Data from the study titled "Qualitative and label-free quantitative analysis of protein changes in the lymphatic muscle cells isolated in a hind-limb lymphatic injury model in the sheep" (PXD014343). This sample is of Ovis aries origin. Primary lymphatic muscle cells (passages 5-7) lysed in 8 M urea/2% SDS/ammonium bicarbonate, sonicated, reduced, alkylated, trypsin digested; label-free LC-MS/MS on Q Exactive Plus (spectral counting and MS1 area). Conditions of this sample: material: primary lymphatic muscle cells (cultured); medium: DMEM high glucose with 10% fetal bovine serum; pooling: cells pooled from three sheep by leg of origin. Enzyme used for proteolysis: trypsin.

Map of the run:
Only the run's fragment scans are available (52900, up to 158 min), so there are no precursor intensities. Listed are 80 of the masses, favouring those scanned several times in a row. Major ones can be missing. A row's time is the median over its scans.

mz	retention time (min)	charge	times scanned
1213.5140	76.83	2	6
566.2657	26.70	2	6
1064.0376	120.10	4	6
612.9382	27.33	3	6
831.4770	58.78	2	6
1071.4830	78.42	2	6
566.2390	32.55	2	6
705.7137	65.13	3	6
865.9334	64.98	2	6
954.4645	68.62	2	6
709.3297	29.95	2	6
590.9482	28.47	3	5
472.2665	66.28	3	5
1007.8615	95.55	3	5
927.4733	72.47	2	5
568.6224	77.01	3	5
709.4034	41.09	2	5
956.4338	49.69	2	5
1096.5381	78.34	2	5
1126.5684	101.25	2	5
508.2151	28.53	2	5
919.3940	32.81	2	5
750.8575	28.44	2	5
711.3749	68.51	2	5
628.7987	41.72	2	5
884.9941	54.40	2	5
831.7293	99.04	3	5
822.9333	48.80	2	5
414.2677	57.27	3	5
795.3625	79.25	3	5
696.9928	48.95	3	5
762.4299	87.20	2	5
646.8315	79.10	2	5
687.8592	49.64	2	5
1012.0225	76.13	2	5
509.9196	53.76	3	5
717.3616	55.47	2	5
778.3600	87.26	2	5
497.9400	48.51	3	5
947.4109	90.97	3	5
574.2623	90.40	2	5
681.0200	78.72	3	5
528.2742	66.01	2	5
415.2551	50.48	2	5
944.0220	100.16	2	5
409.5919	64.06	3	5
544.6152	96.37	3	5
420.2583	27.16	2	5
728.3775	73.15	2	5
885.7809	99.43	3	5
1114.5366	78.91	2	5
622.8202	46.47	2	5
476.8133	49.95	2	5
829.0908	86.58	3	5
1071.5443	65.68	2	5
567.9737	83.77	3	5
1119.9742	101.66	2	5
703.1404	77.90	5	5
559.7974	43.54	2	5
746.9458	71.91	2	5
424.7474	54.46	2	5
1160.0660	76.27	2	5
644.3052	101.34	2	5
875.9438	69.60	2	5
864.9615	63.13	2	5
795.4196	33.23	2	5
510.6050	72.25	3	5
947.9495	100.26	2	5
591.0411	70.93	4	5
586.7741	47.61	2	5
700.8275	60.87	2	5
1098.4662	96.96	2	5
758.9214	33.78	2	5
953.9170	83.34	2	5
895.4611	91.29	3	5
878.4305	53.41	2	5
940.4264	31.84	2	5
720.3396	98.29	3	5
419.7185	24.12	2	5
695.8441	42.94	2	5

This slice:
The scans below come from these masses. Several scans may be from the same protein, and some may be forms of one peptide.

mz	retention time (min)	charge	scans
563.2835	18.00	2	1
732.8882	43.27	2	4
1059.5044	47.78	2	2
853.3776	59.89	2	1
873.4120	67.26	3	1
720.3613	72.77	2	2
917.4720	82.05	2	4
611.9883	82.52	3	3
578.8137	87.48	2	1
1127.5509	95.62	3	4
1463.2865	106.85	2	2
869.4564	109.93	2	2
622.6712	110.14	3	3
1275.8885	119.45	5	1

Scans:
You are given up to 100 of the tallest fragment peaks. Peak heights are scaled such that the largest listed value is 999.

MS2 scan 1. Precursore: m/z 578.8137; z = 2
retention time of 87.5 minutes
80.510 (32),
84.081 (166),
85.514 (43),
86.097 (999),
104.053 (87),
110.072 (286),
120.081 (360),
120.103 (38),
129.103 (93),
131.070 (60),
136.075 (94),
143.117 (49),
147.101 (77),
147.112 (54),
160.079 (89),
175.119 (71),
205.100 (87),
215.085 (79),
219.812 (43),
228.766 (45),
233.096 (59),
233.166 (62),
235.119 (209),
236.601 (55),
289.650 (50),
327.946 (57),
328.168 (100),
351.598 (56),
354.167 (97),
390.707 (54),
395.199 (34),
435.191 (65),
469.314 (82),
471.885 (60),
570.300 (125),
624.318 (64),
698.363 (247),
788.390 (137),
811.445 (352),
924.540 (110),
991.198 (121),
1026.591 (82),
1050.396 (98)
Assigned peaks: 175.119 y1 +R, 570.300 y4 +TFF, 698.363 y5 +Q, 811.445 y6 +L, 924.540 y7 +I, 233.096 b2 +MT, 215.085 b2-H2O, 328.168 b3-H2O, 205.100 a2, 86.097 immonium L/I, 104.053 immonium M, 120.081 immonium F
Sequence: MTILQTFFR (99%)
Protein: V-type proton ATPase subunit G (JEQ12_008700, A0A6P3YJ22)

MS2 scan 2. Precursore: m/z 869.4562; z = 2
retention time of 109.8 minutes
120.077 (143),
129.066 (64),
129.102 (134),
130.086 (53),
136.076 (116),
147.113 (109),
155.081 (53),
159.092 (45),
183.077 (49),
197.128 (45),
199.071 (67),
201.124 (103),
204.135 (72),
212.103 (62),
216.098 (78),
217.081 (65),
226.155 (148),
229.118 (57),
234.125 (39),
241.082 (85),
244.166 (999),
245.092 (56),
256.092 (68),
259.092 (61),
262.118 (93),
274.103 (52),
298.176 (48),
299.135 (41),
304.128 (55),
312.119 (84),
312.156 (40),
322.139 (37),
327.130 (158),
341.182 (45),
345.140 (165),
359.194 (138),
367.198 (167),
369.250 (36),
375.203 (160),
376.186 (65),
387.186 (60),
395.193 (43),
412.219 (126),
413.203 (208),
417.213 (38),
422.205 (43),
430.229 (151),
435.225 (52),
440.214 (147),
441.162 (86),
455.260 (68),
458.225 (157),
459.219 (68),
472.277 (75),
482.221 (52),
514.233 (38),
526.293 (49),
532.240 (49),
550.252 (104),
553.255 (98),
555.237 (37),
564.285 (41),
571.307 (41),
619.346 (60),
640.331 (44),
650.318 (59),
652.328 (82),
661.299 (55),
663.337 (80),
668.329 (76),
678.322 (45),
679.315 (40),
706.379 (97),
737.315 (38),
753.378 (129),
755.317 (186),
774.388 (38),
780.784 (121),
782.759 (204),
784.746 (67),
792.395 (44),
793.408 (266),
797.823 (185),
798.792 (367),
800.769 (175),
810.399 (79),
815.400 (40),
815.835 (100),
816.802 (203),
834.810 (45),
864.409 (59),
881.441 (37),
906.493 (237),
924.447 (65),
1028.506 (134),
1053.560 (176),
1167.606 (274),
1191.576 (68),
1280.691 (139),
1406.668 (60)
Assigned peaks: 147.113 y1 +K, 244.166 y2 +P, 359.194 y3 +D, 472.277 y4 +I, 619.346 y5 +F, 706.379 y6 +S, 793.408 y7 +S, 906.493 y8 +L, 1053.560 y9 +F, 1167.606 y10 +N, 1280.691 y11 +L, 129.066 b2 +AG, 345.140 b4 +TD, 458.225 b5 +L, 571.307 b6 +L, 129.102 y1-H2O, 130.086 y1-NH3, 226.155 y2-H2O, 341.182 y3-H2O, 212.103 b3-H2O, 327.130 b4-H2O, 440.214 b5-H2O, 668.329 b7-NH3, 815.400 b8-NH3, 430.229 a5, 256.092 GTD-H2O internal, 274.103 GTD internal, 304.128 SSF-H2O internal, 322.139 SSF internal, 375.203 LNF internal, 376.186 FID internal, 387.186 GTDL internal, 435.225 FLSS internal
Sequence: AGTDLLNFLSSFIDPK (99%)
Protein: Apolipoprotein A-II (JEQ12_001099, A0A6P3E7G9)

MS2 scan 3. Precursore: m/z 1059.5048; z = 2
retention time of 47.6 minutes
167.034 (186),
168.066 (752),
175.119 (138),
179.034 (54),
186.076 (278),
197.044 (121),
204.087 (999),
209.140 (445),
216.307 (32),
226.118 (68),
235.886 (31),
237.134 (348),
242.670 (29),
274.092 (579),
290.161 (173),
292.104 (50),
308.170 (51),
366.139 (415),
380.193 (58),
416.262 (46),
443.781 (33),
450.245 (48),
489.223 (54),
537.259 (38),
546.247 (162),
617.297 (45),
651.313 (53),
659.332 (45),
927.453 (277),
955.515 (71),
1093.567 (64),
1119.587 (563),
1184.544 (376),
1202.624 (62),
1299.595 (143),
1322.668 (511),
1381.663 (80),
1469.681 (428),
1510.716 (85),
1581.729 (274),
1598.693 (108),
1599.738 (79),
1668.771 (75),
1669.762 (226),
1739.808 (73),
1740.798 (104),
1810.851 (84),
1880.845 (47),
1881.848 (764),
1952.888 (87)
Assigned peaks: 175.119 y1 +R, 416.262 y4 +AGL, 1093.567 y10, 1381.663 y12 +C[+57.0215]Q, 1510.716 y13 +E, 1581.729 y14 +A, 1668.771 y15 +S, 1739.808 y16 +A, 1810.851 y17 +A, 1881.848 y18 +A, 237.134 b2 +HV, 308.170 b3 +A, 450.245 b5 +AA, 290.161 b3-H2O, 209.140 a2, 1740.798 y16 isotope
Sequence: HVAAASAEC[+57.0215]QSYAQEVAGLR (99%)
Protein: Ribosome binding protein 1 (RRBP1, A0AC11DIX6)
Apparently also in the isolation window: APGPQAEGLDGAEGPNLGPC[+57.0215]GR (2+, m/z 1060.49): 226.118 b3, 489.223 y4, 546.247 y5, 651.313 b7, 659.332 y6, 927.453 y9, 1184.544 y12, 1469.681 y15, 1669.762 y17

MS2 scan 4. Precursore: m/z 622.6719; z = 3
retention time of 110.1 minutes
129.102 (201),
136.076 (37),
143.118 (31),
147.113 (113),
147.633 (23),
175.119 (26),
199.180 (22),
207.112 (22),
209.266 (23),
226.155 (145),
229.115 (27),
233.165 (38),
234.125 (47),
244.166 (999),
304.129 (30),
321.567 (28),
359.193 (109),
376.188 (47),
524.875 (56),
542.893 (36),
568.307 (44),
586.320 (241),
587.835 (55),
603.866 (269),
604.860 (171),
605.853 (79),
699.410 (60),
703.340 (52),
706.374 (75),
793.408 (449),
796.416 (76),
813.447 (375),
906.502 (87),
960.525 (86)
Against scan 2, the neutral mass is about 128.10 Da heavier. Shared peaks include that scan's y1, y2, y3, y6, y7 and y8. Moved by the same mass: that scan's b5 to 586.320 (b6 here), b6 to 699.410 (b7 here).
Assigned peaks: 147.113 y1 +K, 244.166 y2 +P, 359.193 y3 +D, 706.374 y6 +SFI, 793.408 y7 +S, 906.502 y8 +L, 586.320 b6, 699.410 b7 +L, 813.447 b8 +N, 129.102 y1-H2O, 226.155 y2-H2O, 568.307 b6-H2O, 796.416 b8-NH3, 376.188 FID internal
Sequence: KAGTDLLNFLSSFIDPK (99%)
Protein: Apolipoprotein A-II (JEQ12_001099, A0A6P3E7G9)

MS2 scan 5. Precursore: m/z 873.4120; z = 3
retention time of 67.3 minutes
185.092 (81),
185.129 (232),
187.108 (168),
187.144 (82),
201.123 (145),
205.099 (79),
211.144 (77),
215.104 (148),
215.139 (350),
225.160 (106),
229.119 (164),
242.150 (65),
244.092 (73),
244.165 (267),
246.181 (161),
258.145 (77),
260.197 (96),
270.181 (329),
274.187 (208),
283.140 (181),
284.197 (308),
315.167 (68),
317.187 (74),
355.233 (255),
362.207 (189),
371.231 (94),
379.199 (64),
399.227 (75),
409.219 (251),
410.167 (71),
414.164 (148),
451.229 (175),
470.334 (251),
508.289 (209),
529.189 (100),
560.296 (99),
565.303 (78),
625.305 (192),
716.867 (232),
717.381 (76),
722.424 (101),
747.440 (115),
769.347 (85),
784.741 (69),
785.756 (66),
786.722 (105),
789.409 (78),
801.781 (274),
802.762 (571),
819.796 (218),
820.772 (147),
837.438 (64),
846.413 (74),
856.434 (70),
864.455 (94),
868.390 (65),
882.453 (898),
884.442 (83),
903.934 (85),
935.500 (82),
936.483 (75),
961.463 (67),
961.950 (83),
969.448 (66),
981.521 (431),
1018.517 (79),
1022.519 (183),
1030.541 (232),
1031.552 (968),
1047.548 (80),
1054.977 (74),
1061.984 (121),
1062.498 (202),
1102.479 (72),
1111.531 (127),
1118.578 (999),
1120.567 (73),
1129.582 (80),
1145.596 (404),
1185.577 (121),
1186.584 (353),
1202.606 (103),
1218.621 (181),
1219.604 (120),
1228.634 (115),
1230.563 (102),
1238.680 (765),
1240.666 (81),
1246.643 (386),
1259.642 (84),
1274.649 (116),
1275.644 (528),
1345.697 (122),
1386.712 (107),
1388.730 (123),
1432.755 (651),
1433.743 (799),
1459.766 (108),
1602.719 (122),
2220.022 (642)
Assigned peaks: 409.219 y3 +SFR, 508.289 y4 +V, 722.424 y6 +TI, 882.453 y7 +C[+57.0215], 981.521 y8 +V, 1118.578 y9 +H, 1246.643 y10 +Q, 1345.697 y11 +V, 1432.755 y12 +S, 716.867 y12^2, 846.413 y14^2 +C[+57.0215]V, 903.934 y15^2 +D, 961.463 y16^2 +D, 1061.984 y18^2 +SN, 2220.022 y19 +P, 270.181 b3 +LGV, 399.227 b4 +E, 864.455 y7-H2O, 1228.634 y10-H2O, 565.303 b6-H2O, 371.231 a4, 315.167 SVQ internal, 414.164 PSND internal, 529.189 PSNDD internal
Sequence: LGVEPSNDDC[+57.0215]VSVQHVC[+57.0215]TIVSFR (99%)
Protein: Hexokinase 1 (HK1, A0AC11DNU0)

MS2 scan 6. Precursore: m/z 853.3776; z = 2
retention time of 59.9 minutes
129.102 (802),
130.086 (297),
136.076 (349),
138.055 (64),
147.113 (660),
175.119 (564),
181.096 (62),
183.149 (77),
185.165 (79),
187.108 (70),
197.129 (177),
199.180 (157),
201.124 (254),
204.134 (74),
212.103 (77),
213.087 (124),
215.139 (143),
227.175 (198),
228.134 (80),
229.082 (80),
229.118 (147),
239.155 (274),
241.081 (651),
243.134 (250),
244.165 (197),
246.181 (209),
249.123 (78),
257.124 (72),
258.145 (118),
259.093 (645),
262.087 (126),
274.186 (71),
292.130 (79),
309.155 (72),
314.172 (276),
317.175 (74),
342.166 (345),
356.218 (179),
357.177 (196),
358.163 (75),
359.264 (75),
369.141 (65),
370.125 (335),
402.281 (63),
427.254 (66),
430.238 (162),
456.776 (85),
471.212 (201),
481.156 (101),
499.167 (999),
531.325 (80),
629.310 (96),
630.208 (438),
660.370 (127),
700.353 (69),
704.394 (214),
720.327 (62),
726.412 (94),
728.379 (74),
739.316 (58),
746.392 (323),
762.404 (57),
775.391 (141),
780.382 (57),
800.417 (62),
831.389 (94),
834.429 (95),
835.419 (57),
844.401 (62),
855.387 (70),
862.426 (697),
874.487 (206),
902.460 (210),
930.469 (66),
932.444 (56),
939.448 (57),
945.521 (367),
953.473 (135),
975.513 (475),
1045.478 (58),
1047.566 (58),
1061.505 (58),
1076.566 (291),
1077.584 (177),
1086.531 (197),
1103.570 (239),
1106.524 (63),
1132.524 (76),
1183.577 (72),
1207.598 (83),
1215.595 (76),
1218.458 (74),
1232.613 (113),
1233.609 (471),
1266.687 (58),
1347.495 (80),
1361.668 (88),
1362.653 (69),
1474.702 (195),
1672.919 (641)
Assigned peaks: none made
Sequence: not identified

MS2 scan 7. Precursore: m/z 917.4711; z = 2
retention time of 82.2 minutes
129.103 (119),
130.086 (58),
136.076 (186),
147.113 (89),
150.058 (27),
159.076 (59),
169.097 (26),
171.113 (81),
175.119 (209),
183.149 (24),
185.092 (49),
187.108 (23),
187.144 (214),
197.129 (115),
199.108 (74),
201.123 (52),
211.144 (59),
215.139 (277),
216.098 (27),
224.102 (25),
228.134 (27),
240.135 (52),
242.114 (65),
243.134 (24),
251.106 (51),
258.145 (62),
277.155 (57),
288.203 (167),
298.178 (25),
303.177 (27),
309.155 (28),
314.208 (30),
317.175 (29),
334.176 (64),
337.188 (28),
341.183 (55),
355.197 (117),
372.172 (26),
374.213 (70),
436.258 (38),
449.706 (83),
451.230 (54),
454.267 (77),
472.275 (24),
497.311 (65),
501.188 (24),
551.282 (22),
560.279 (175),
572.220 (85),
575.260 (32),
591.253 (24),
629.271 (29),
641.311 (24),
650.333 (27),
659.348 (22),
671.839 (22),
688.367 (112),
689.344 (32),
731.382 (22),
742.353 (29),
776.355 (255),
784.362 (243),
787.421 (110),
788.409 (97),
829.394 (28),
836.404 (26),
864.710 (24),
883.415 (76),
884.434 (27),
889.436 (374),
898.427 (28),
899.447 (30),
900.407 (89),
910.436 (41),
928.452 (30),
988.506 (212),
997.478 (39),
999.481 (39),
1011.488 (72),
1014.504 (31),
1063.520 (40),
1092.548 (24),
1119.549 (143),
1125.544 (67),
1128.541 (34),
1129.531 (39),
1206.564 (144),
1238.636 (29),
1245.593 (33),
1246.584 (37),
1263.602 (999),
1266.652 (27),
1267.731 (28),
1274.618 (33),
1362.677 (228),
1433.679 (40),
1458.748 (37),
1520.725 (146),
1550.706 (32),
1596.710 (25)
Assigned peaks: 175.119 y1 +R, 303.177 y2 +Q, 374.213 y3 +A, 560.279 y5 +GE, 776.355 y7 +SE, 889.436 y8 +L, 988.506 y9 +V, 1119.549 y10 +M, 1206.564 y11 +S, 1263.602 y12 +G, 1362.677 y13 +V, 1520.725 y15 +SA, 215.139 b2 +TL, 314.208 b3 +V, 472.275 b5 +SA, 1245.593 y12-H2O, 1246.584 y12-NH3, 197.129 b2-H2O, 454.267 b5-H2O, 187.144 a2, 159.076 SA internal, 169.097 VS-H2O internal, 171.113 AV internal, 187.108 VS internal, 201.123 LS internal, 228.134 AVG internal, 240.135 VSA-H2O internal, 258.145 VSA internal
Sequence: TLVSAVGSMVLSEGEAQR (99%)
Protein: Ribosome binding protein 1 (RRBP1, A0AC11DIX6)

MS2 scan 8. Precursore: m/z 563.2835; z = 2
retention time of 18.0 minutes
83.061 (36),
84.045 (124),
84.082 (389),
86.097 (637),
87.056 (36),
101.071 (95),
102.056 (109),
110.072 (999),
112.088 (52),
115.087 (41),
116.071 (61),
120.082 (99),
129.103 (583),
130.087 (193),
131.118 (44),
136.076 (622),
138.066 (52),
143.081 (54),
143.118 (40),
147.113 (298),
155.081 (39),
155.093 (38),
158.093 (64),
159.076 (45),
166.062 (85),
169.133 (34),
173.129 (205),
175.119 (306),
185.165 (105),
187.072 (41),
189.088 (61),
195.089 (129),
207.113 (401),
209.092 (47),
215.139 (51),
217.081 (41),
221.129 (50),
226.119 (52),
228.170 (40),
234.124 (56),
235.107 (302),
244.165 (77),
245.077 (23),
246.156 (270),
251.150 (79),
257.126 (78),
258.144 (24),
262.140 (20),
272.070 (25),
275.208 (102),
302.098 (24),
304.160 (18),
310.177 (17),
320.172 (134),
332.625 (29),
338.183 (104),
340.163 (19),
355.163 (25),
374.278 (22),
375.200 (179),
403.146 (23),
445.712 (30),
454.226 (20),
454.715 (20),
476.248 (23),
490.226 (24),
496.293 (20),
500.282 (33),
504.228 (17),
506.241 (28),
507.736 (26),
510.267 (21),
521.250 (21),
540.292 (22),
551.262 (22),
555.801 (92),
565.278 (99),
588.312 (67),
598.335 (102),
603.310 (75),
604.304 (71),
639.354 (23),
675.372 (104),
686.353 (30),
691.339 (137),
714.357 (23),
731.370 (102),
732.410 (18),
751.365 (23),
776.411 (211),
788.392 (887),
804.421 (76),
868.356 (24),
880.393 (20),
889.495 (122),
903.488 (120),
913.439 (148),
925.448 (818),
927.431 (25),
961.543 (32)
Assigned peaks: 175.119 y1 +R, 246.156 y2 +A, 375.200 y3 +E, 490.226 y4 +D, 603.310 y5 +L, 731.370 y6 +Q, 788.392 y7 +G, 925.448 y8 +H, 338.183 b3 +SLH, 158.093 y1-NH3, 454.226 y8-H2O^2, 454.715 y8-NH3^2, 320.172 b3-H2O, 506.241 b5-NH3, 173.129 a2, 195.089 HG internal, 217.081 DE-CO internal, 245.077 DE internal, 251.150 LH internal, 84.045 immonium E-H2O, 86.097 immonium L/I, 101.071 immonium Q, 102.056 immonium E, 110.072 immonium H, 112.088 immonium R-NH3
Sequence: SLHGQLDEAR (99%)
Protein: Ribosome binding protein 1 (RRBP1, A0AC11DIX6)

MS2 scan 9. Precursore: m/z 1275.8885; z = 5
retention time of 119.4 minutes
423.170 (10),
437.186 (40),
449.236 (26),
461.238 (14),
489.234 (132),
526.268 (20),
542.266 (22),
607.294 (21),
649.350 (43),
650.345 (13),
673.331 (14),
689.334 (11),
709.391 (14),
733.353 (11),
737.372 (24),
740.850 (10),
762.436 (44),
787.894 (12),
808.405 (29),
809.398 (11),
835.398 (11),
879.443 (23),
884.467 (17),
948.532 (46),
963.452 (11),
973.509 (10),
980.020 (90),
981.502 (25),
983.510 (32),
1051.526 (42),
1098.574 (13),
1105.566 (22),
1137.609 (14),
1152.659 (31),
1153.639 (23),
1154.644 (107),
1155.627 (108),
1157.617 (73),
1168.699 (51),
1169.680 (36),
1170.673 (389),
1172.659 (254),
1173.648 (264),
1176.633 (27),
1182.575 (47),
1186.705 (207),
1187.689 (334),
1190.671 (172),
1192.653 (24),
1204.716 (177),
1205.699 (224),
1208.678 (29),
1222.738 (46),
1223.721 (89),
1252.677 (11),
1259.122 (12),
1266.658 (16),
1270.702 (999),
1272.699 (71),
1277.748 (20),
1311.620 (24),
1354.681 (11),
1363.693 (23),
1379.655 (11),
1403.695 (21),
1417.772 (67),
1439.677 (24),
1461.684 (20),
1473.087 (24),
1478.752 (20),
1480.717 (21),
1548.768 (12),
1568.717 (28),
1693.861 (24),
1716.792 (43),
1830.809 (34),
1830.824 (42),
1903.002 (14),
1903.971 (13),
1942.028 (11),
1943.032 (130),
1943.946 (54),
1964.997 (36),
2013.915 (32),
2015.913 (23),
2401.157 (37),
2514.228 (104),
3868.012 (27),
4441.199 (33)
Assigned peaks: none made
Sequence: unassigned

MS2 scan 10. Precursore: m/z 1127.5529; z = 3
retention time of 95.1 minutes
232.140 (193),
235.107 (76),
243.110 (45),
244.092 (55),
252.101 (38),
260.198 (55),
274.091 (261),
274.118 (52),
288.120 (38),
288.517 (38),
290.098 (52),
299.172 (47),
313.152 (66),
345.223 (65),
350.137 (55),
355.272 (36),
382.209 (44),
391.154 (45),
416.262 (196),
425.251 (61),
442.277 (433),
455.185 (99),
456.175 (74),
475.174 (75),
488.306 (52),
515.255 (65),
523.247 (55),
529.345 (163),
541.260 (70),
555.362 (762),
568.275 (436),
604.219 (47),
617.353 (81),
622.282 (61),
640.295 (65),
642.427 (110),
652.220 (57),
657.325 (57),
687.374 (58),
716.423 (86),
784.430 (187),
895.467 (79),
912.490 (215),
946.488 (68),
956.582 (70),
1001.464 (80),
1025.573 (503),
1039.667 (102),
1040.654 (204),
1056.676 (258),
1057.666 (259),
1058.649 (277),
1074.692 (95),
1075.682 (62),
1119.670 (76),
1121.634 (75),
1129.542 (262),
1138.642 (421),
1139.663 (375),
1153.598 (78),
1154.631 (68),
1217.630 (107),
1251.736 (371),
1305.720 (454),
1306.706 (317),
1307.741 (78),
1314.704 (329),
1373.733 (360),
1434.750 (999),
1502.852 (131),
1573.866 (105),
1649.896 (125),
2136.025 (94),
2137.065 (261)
Assigned peaks: 345.223 y3 +AVR, 442.277 y4 +P, 555.362 y5 +L, 784.430 y7 +ND, 912.490 y8 +Q, 1025.573 y9 +L, 1138.642 y10 +L, 1251.736 y11 +L, 1502.852 y13 +NH, 1573.866 y14 +A, 2137.065 y19, 288.120 b3 +ETG, 657.325 b7, 425.251 y4-NH3, 895.467 y8-NH3, 1121.634 y10-NH3, 455.185 b5-H2O, 456.175 b5-NH3, 568.275 b6-H2O, 640.295 b7-NH3, 243.110 GAN internal, 299.172 ANL internal, 475.174 C[+57.0215]QW internal
Sequence: ETGANLAIC[+57.0215]QWGFDDEANHLLLQNDLPAVR (90%)
Protein: Chaperonin containing TCP1 subunit 5 (CCT5, A0AC11CBW8)

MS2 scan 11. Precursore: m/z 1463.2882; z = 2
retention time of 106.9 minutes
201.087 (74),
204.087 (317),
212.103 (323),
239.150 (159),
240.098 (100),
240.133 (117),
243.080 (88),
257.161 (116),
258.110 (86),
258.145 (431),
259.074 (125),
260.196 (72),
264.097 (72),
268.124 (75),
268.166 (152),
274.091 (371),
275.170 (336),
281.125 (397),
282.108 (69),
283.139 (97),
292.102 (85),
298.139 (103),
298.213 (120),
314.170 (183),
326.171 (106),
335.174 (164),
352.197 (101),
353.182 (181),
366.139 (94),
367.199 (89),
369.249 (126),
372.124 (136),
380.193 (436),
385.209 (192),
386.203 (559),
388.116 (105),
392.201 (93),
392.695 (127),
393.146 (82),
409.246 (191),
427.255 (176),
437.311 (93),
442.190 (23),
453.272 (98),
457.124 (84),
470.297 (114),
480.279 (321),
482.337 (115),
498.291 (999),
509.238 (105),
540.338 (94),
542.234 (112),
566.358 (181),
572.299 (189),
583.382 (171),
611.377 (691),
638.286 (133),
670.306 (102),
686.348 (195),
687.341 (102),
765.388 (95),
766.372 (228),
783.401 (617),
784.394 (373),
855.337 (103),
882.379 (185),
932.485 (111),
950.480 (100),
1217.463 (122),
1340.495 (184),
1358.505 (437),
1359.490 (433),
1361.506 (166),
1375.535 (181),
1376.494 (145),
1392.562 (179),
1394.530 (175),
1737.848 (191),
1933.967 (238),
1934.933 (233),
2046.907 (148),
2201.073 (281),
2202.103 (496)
Assigned peaks: 260.196 y2 +LK, 1934.933 y16, 2202.103 y19 +PGL, 201.087 b2 +EA, 314.170 b3 +L, 427.255 b4 +L, 498.291 b5 +A, 611.377 b6 +L, 409.246 b4-H2O, 480.279 b5-H2O, 470.297 a5, 583.382 a6, 268.166 LPG internal, 298.213 ALL internal, 369.249 ALLA internal
Sequence: EALLALLPGLPTPTNQSYTEWLQELK (90%)
Protein: Ribosome binding protein 1 (RRBP1, A0AC11DIX6)

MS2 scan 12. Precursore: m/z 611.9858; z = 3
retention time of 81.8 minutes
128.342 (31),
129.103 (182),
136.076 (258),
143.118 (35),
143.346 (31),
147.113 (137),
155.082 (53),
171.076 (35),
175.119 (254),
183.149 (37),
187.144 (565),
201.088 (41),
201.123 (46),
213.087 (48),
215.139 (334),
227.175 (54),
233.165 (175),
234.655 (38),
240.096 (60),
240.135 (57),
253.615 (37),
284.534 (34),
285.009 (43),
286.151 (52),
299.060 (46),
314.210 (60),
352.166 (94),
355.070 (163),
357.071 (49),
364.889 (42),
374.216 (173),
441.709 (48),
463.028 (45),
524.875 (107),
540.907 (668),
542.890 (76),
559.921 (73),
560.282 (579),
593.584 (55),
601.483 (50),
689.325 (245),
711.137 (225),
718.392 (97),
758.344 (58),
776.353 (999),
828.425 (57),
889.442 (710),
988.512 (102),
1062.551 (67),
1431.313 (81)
Same neutral mass as scan 7, in a different charge state and at about the same time. The peaks in common include scan 7's b2, b3, y1, y3, y5, y7, y8 and y9.
Assigned peaks: 175.119 y1 +R, 374.216 y3 +AQ, 560.282 y5 +GE, 689.325 y6 +E, 776.353 y7 +S, 889.442 y8 +L, 988.512 y9 +V, 215.139 b2 +TL, 314.210 b3 +V, 286.151 y2-NH3, 758.344 y7-H2O, 828.425 b9-H2O, 187.144 a2, 201.088 EA internal, 201.123 LS internal
Sequence: TLVSAVGSMVLSEGEAQR (99%)
Protein: Ribosome binding protein 1 (RRBP1, A0AC11DIX6)

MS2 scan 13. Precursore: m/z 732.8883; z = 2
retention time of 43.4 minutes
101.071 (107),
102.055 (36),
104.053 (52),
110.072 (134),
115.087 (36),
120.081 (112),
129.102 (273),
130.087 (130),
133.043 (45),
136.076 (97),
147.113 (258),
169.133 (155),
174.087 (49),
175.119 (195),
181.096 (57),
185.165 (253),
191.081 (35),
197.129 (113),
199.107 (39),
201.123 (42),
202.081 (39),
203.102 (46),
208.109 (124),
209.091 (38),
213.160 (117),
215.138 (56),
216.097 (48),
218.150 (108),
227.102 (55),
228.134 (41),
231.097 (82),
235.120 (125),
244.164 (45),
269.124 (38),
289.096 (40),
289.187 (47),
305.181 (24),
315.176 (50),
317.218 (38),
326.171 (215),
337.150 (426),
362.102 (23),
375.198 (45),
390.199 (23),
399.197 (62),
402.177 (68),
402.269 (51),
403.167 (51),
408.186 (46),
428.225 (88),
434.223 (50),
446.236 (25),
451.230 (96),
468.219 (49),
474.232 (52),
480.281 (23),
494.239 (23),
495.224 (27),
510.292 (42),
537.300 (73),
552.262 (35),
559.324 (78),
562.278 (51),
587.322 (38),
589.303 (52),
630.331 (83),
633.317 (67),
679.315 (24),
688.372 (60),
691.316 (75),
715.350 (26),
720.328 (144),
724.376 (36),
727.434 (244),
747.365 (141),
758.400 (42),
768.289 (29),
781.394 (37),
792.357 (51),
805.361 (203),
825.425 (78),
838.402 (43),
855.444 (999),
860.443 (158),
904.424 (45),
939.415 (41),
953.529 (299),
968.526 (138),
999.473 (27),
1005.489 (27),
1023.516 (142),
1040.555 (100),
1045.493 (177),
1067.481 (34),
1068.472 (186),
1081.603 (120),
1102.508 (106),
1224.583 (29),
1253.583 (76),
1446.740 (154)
Assigned peaks: 147.113 y1 +K, 218.150 y2 +A, 289.187 y3 +A, 402.269 y4 +L, 727.434 y7 +PLD, 953.529 y9 +PE, 1040.555 y10 +S, 129.102 y1-H2O, 130.087 y1-NH3, 201.123 y2-NH3, 208.109 b2-H2O, 209.091 b2-NH3, 337.150 b3-NH3, 408.186 b4-NH3, 494.239 b5-H2O, 495.224 b5-NH3, 720.328 b7-H2O, 1045.493 b10-H2O, 101.071 a1, 724.376 prec-NH3^2, 326.171 PLD internal, 510.292 PLDLA internal, 552.262 PEPLD internal, 102.055 immonium E
Sequence: QPQASPEPLDLAAK (99%)
Protein: Ribosome binding protein 1 (RRBP1, A0AC11DIX6)

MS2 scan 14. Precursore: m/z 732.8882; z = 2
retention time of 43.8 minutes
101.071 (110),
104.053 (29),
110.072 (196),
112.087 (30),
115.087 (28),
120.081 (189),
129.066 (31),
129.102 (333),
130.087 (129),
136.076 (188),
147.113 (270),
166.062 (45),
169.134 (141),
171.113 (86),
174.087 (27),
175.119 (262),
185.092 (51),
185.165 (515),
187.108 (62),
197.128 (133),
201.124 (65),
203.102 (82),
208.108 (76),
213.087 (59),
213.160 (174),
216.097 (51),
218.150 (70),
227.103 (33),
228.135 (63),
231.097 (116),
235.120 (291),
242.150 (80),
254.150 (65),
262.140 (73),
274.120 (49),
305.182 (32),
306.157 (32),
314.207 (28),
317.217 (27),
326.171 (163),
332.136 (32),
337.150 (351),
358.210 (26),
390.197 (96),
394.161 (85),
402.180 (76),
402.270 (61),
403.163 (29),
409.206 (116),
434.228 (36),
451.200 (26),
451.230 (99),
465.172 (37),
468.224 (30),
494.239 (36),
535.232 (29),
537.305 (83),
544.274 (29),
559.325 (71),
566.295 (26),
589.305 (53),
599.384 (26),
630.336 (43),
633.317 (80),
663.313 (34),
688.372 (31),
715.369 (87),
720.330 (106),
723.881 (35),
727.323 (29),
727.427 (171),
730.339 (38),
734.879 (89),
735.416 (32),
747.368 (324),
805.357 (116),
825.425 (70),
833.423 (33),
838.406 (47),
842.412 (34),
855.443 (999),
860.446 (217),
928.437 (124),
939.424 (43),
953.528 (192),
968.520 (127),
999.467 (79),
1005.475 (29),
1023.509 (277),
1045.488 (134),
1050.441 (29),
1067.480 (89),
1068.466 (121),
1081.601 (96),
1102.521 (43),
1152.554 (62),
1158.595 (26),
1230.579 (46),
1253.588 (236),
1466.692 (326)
The same precursor as scan 13 and at about the same time. Recurring here: that scan's y1, y2, y4, y7 and y9.
Assigned peaks: 147.113 y1 +K, 218.150 y2 +A, 402.270 y4 +LA, 727.427 y7 +PLD, 953.528 y9 +PE, 129.102 y1-H2O, 130.087 y1-NH3, 201.124 y2-NH3, 208.108 b2-H2O, 337.150 b3-NH3, 494.239 b5-H2O, 720.330 b7-H2O, 1045.488 b10-H2O, 101.071 a1, 723.881 prec-H2O^2
Sequence: QPQASPEPLDLAAK (90%)
Protein: Ribosome binding protein 1 (RRBP1, A0AC11DIX6)

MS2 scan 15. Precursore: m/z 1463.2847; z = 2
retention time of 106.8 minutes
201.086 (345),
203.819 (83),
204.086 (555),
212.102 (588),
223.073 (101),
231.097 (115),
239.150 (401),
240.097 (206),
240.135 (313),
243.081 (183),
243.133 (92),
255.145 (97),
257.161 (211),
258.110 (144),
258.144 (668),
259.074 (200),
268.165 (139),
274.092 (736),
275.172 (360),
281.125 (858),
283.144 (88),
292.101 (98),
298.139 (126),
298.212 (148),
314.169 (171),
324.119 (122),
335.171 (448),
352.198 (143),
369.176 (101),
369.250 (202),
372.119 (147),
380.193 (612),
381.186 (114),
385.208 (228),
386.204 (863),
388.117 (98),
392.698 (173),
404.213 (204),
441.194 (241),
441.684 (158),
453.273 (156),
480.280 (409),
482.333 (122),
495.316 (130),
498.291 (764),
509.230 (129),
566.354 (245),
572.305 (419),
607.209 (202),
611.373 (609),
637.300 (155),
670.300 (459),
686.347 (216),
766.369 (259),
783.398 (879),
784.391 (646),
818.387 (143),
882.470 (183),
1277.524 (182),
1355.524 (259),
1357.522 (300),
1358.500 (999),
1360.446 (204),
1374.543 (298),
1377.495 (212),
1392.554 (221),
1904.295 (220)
Same precursor as scan 11 and at about the same time. The peaks in common include scan 11's b2, b3, b5 and b6.
Assigned peaks: 201.086 b2 +EA, 314.169 b3 +L, 498.291 b5 +LA, 611.373 b6 +L, 480.280 b5-H2O
Sequence: EALLALLPGLPTPTNQSYTEWLQELK (60%)
Protein: Ribosome binding protein 1 (RRBP1, A0AC11DIX6), if the peptide is right

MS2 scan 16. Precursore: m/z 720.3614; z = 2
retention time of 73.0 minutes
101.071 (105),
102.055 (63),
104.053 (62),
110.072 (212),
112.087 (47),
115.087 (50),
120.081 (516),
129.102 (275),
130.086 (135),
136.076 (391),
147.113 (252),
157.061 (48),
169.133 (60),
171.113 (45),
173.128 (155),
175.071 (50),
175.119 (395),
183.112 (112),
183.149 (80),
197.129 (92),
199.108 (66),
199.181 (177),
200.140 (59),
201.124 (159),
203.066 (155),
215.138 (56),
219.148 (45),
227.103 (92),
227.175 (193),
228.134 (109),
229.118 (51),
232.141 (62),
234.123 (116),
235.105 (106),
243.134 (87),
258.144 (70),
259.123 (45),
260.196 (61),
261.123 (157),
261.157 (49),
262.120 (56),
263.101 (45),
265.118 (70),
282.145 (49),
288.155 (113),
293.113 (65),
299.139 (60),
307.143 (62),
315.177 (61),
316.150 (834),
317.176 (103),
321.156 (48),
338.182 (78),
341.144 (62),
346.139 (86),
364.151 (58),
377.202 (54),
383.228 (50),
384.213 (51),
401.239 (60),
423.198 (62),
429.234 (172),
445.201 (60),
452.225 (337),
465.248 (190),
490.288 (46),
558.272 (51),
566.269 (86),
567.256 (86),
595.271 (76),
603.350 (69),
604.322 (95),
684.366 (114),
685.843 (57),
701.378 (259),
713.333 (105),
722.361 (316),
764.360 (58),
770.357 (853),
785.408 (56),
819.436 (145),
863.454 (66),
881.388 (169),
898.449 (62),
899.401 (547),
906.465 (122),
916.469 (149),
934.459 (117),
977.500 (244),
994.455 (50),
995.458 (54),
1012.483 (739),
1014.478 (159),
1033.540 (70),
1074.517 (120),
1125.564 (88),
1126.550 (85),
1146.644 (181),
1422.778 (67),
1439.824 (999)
Assigned peaks: 175.119 y1 +R, 819.436 y7, 906.465 y8 +S, 977.500 y9 +A, 263.101 b2 +DF, 364.151 b3 +T, 346.139 b3-H2O, 445.201 b4-H2O, 235.105 a2, 102.055 immonium E, 112.087 immonium R-NH3, 120.081 immonium F
Sequence: DFTVASPAEFVTR (85%)
Protein: Acetyl-CoA carboxylase 1 (ACACA, Q28559)

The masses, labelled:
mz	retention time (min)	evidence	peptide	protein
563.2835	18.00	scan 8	SLHGQLDEAR	RRBP1
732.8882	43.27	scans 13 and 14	QPQASPEPLDLAAK	RRBP1
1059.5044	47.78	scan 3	HVAAASAEC[+57.0215]QSYAQEVAGLR	RRBP1
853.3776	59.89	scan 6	unknown	-
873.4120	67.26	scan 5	LGVEPSNDDC[+57.0215]VSVQHVC[+57.0215]TIVSFR	HK1
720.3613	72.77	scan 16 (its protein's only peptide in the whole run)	DFTVASPAEFVTR	ACACA (rests on one peptide)
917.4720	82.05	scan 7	TLVSAVGSMVLSEGEAQR	RRBP1
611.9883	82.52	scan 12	TLVSAVGSMVLSEGEAQR	RRBP1
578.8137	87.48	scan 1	MTILQTFFR	V-type proton ATPase subunit G (A0A6P3YJ22)
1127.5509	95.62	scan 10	ETGANLAIC[+57.0215]QWGFDDEANHLLLQNDLPAVR	CCT5
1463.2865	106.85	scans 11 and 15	EALLALLPGLPTPTNQSYTEWLQELK	RRBP1
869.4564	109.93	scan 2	AGTDLLNFLSSFIDPK	Apolipoprotein A-II (A0A6P3E7G9)
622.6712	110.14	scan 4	KAGTDLLNFLSSFIDPK	Apolipoprotein A-II (A0A6P3E7G9)
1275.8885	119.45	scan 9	unknown	-

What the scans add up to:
- Scans 2 and 4: 2 peptides of Apolipoprotein A-II (JEQ12_001099, A0A6P3E7G9). These scans cover residues 78-94 of its 100 residues.
- Scans 3, 7, 8, 11, 12, 13 and 14: 5 peptides of Ribosome binding protein 1 (RRBP1, A0AC11DIX6). These scans cover residues 793-810, 1079-1088, 1203-1228, 1238-1251 and 1346-1365 of its 1596 residues. Scan 15 may belong here too.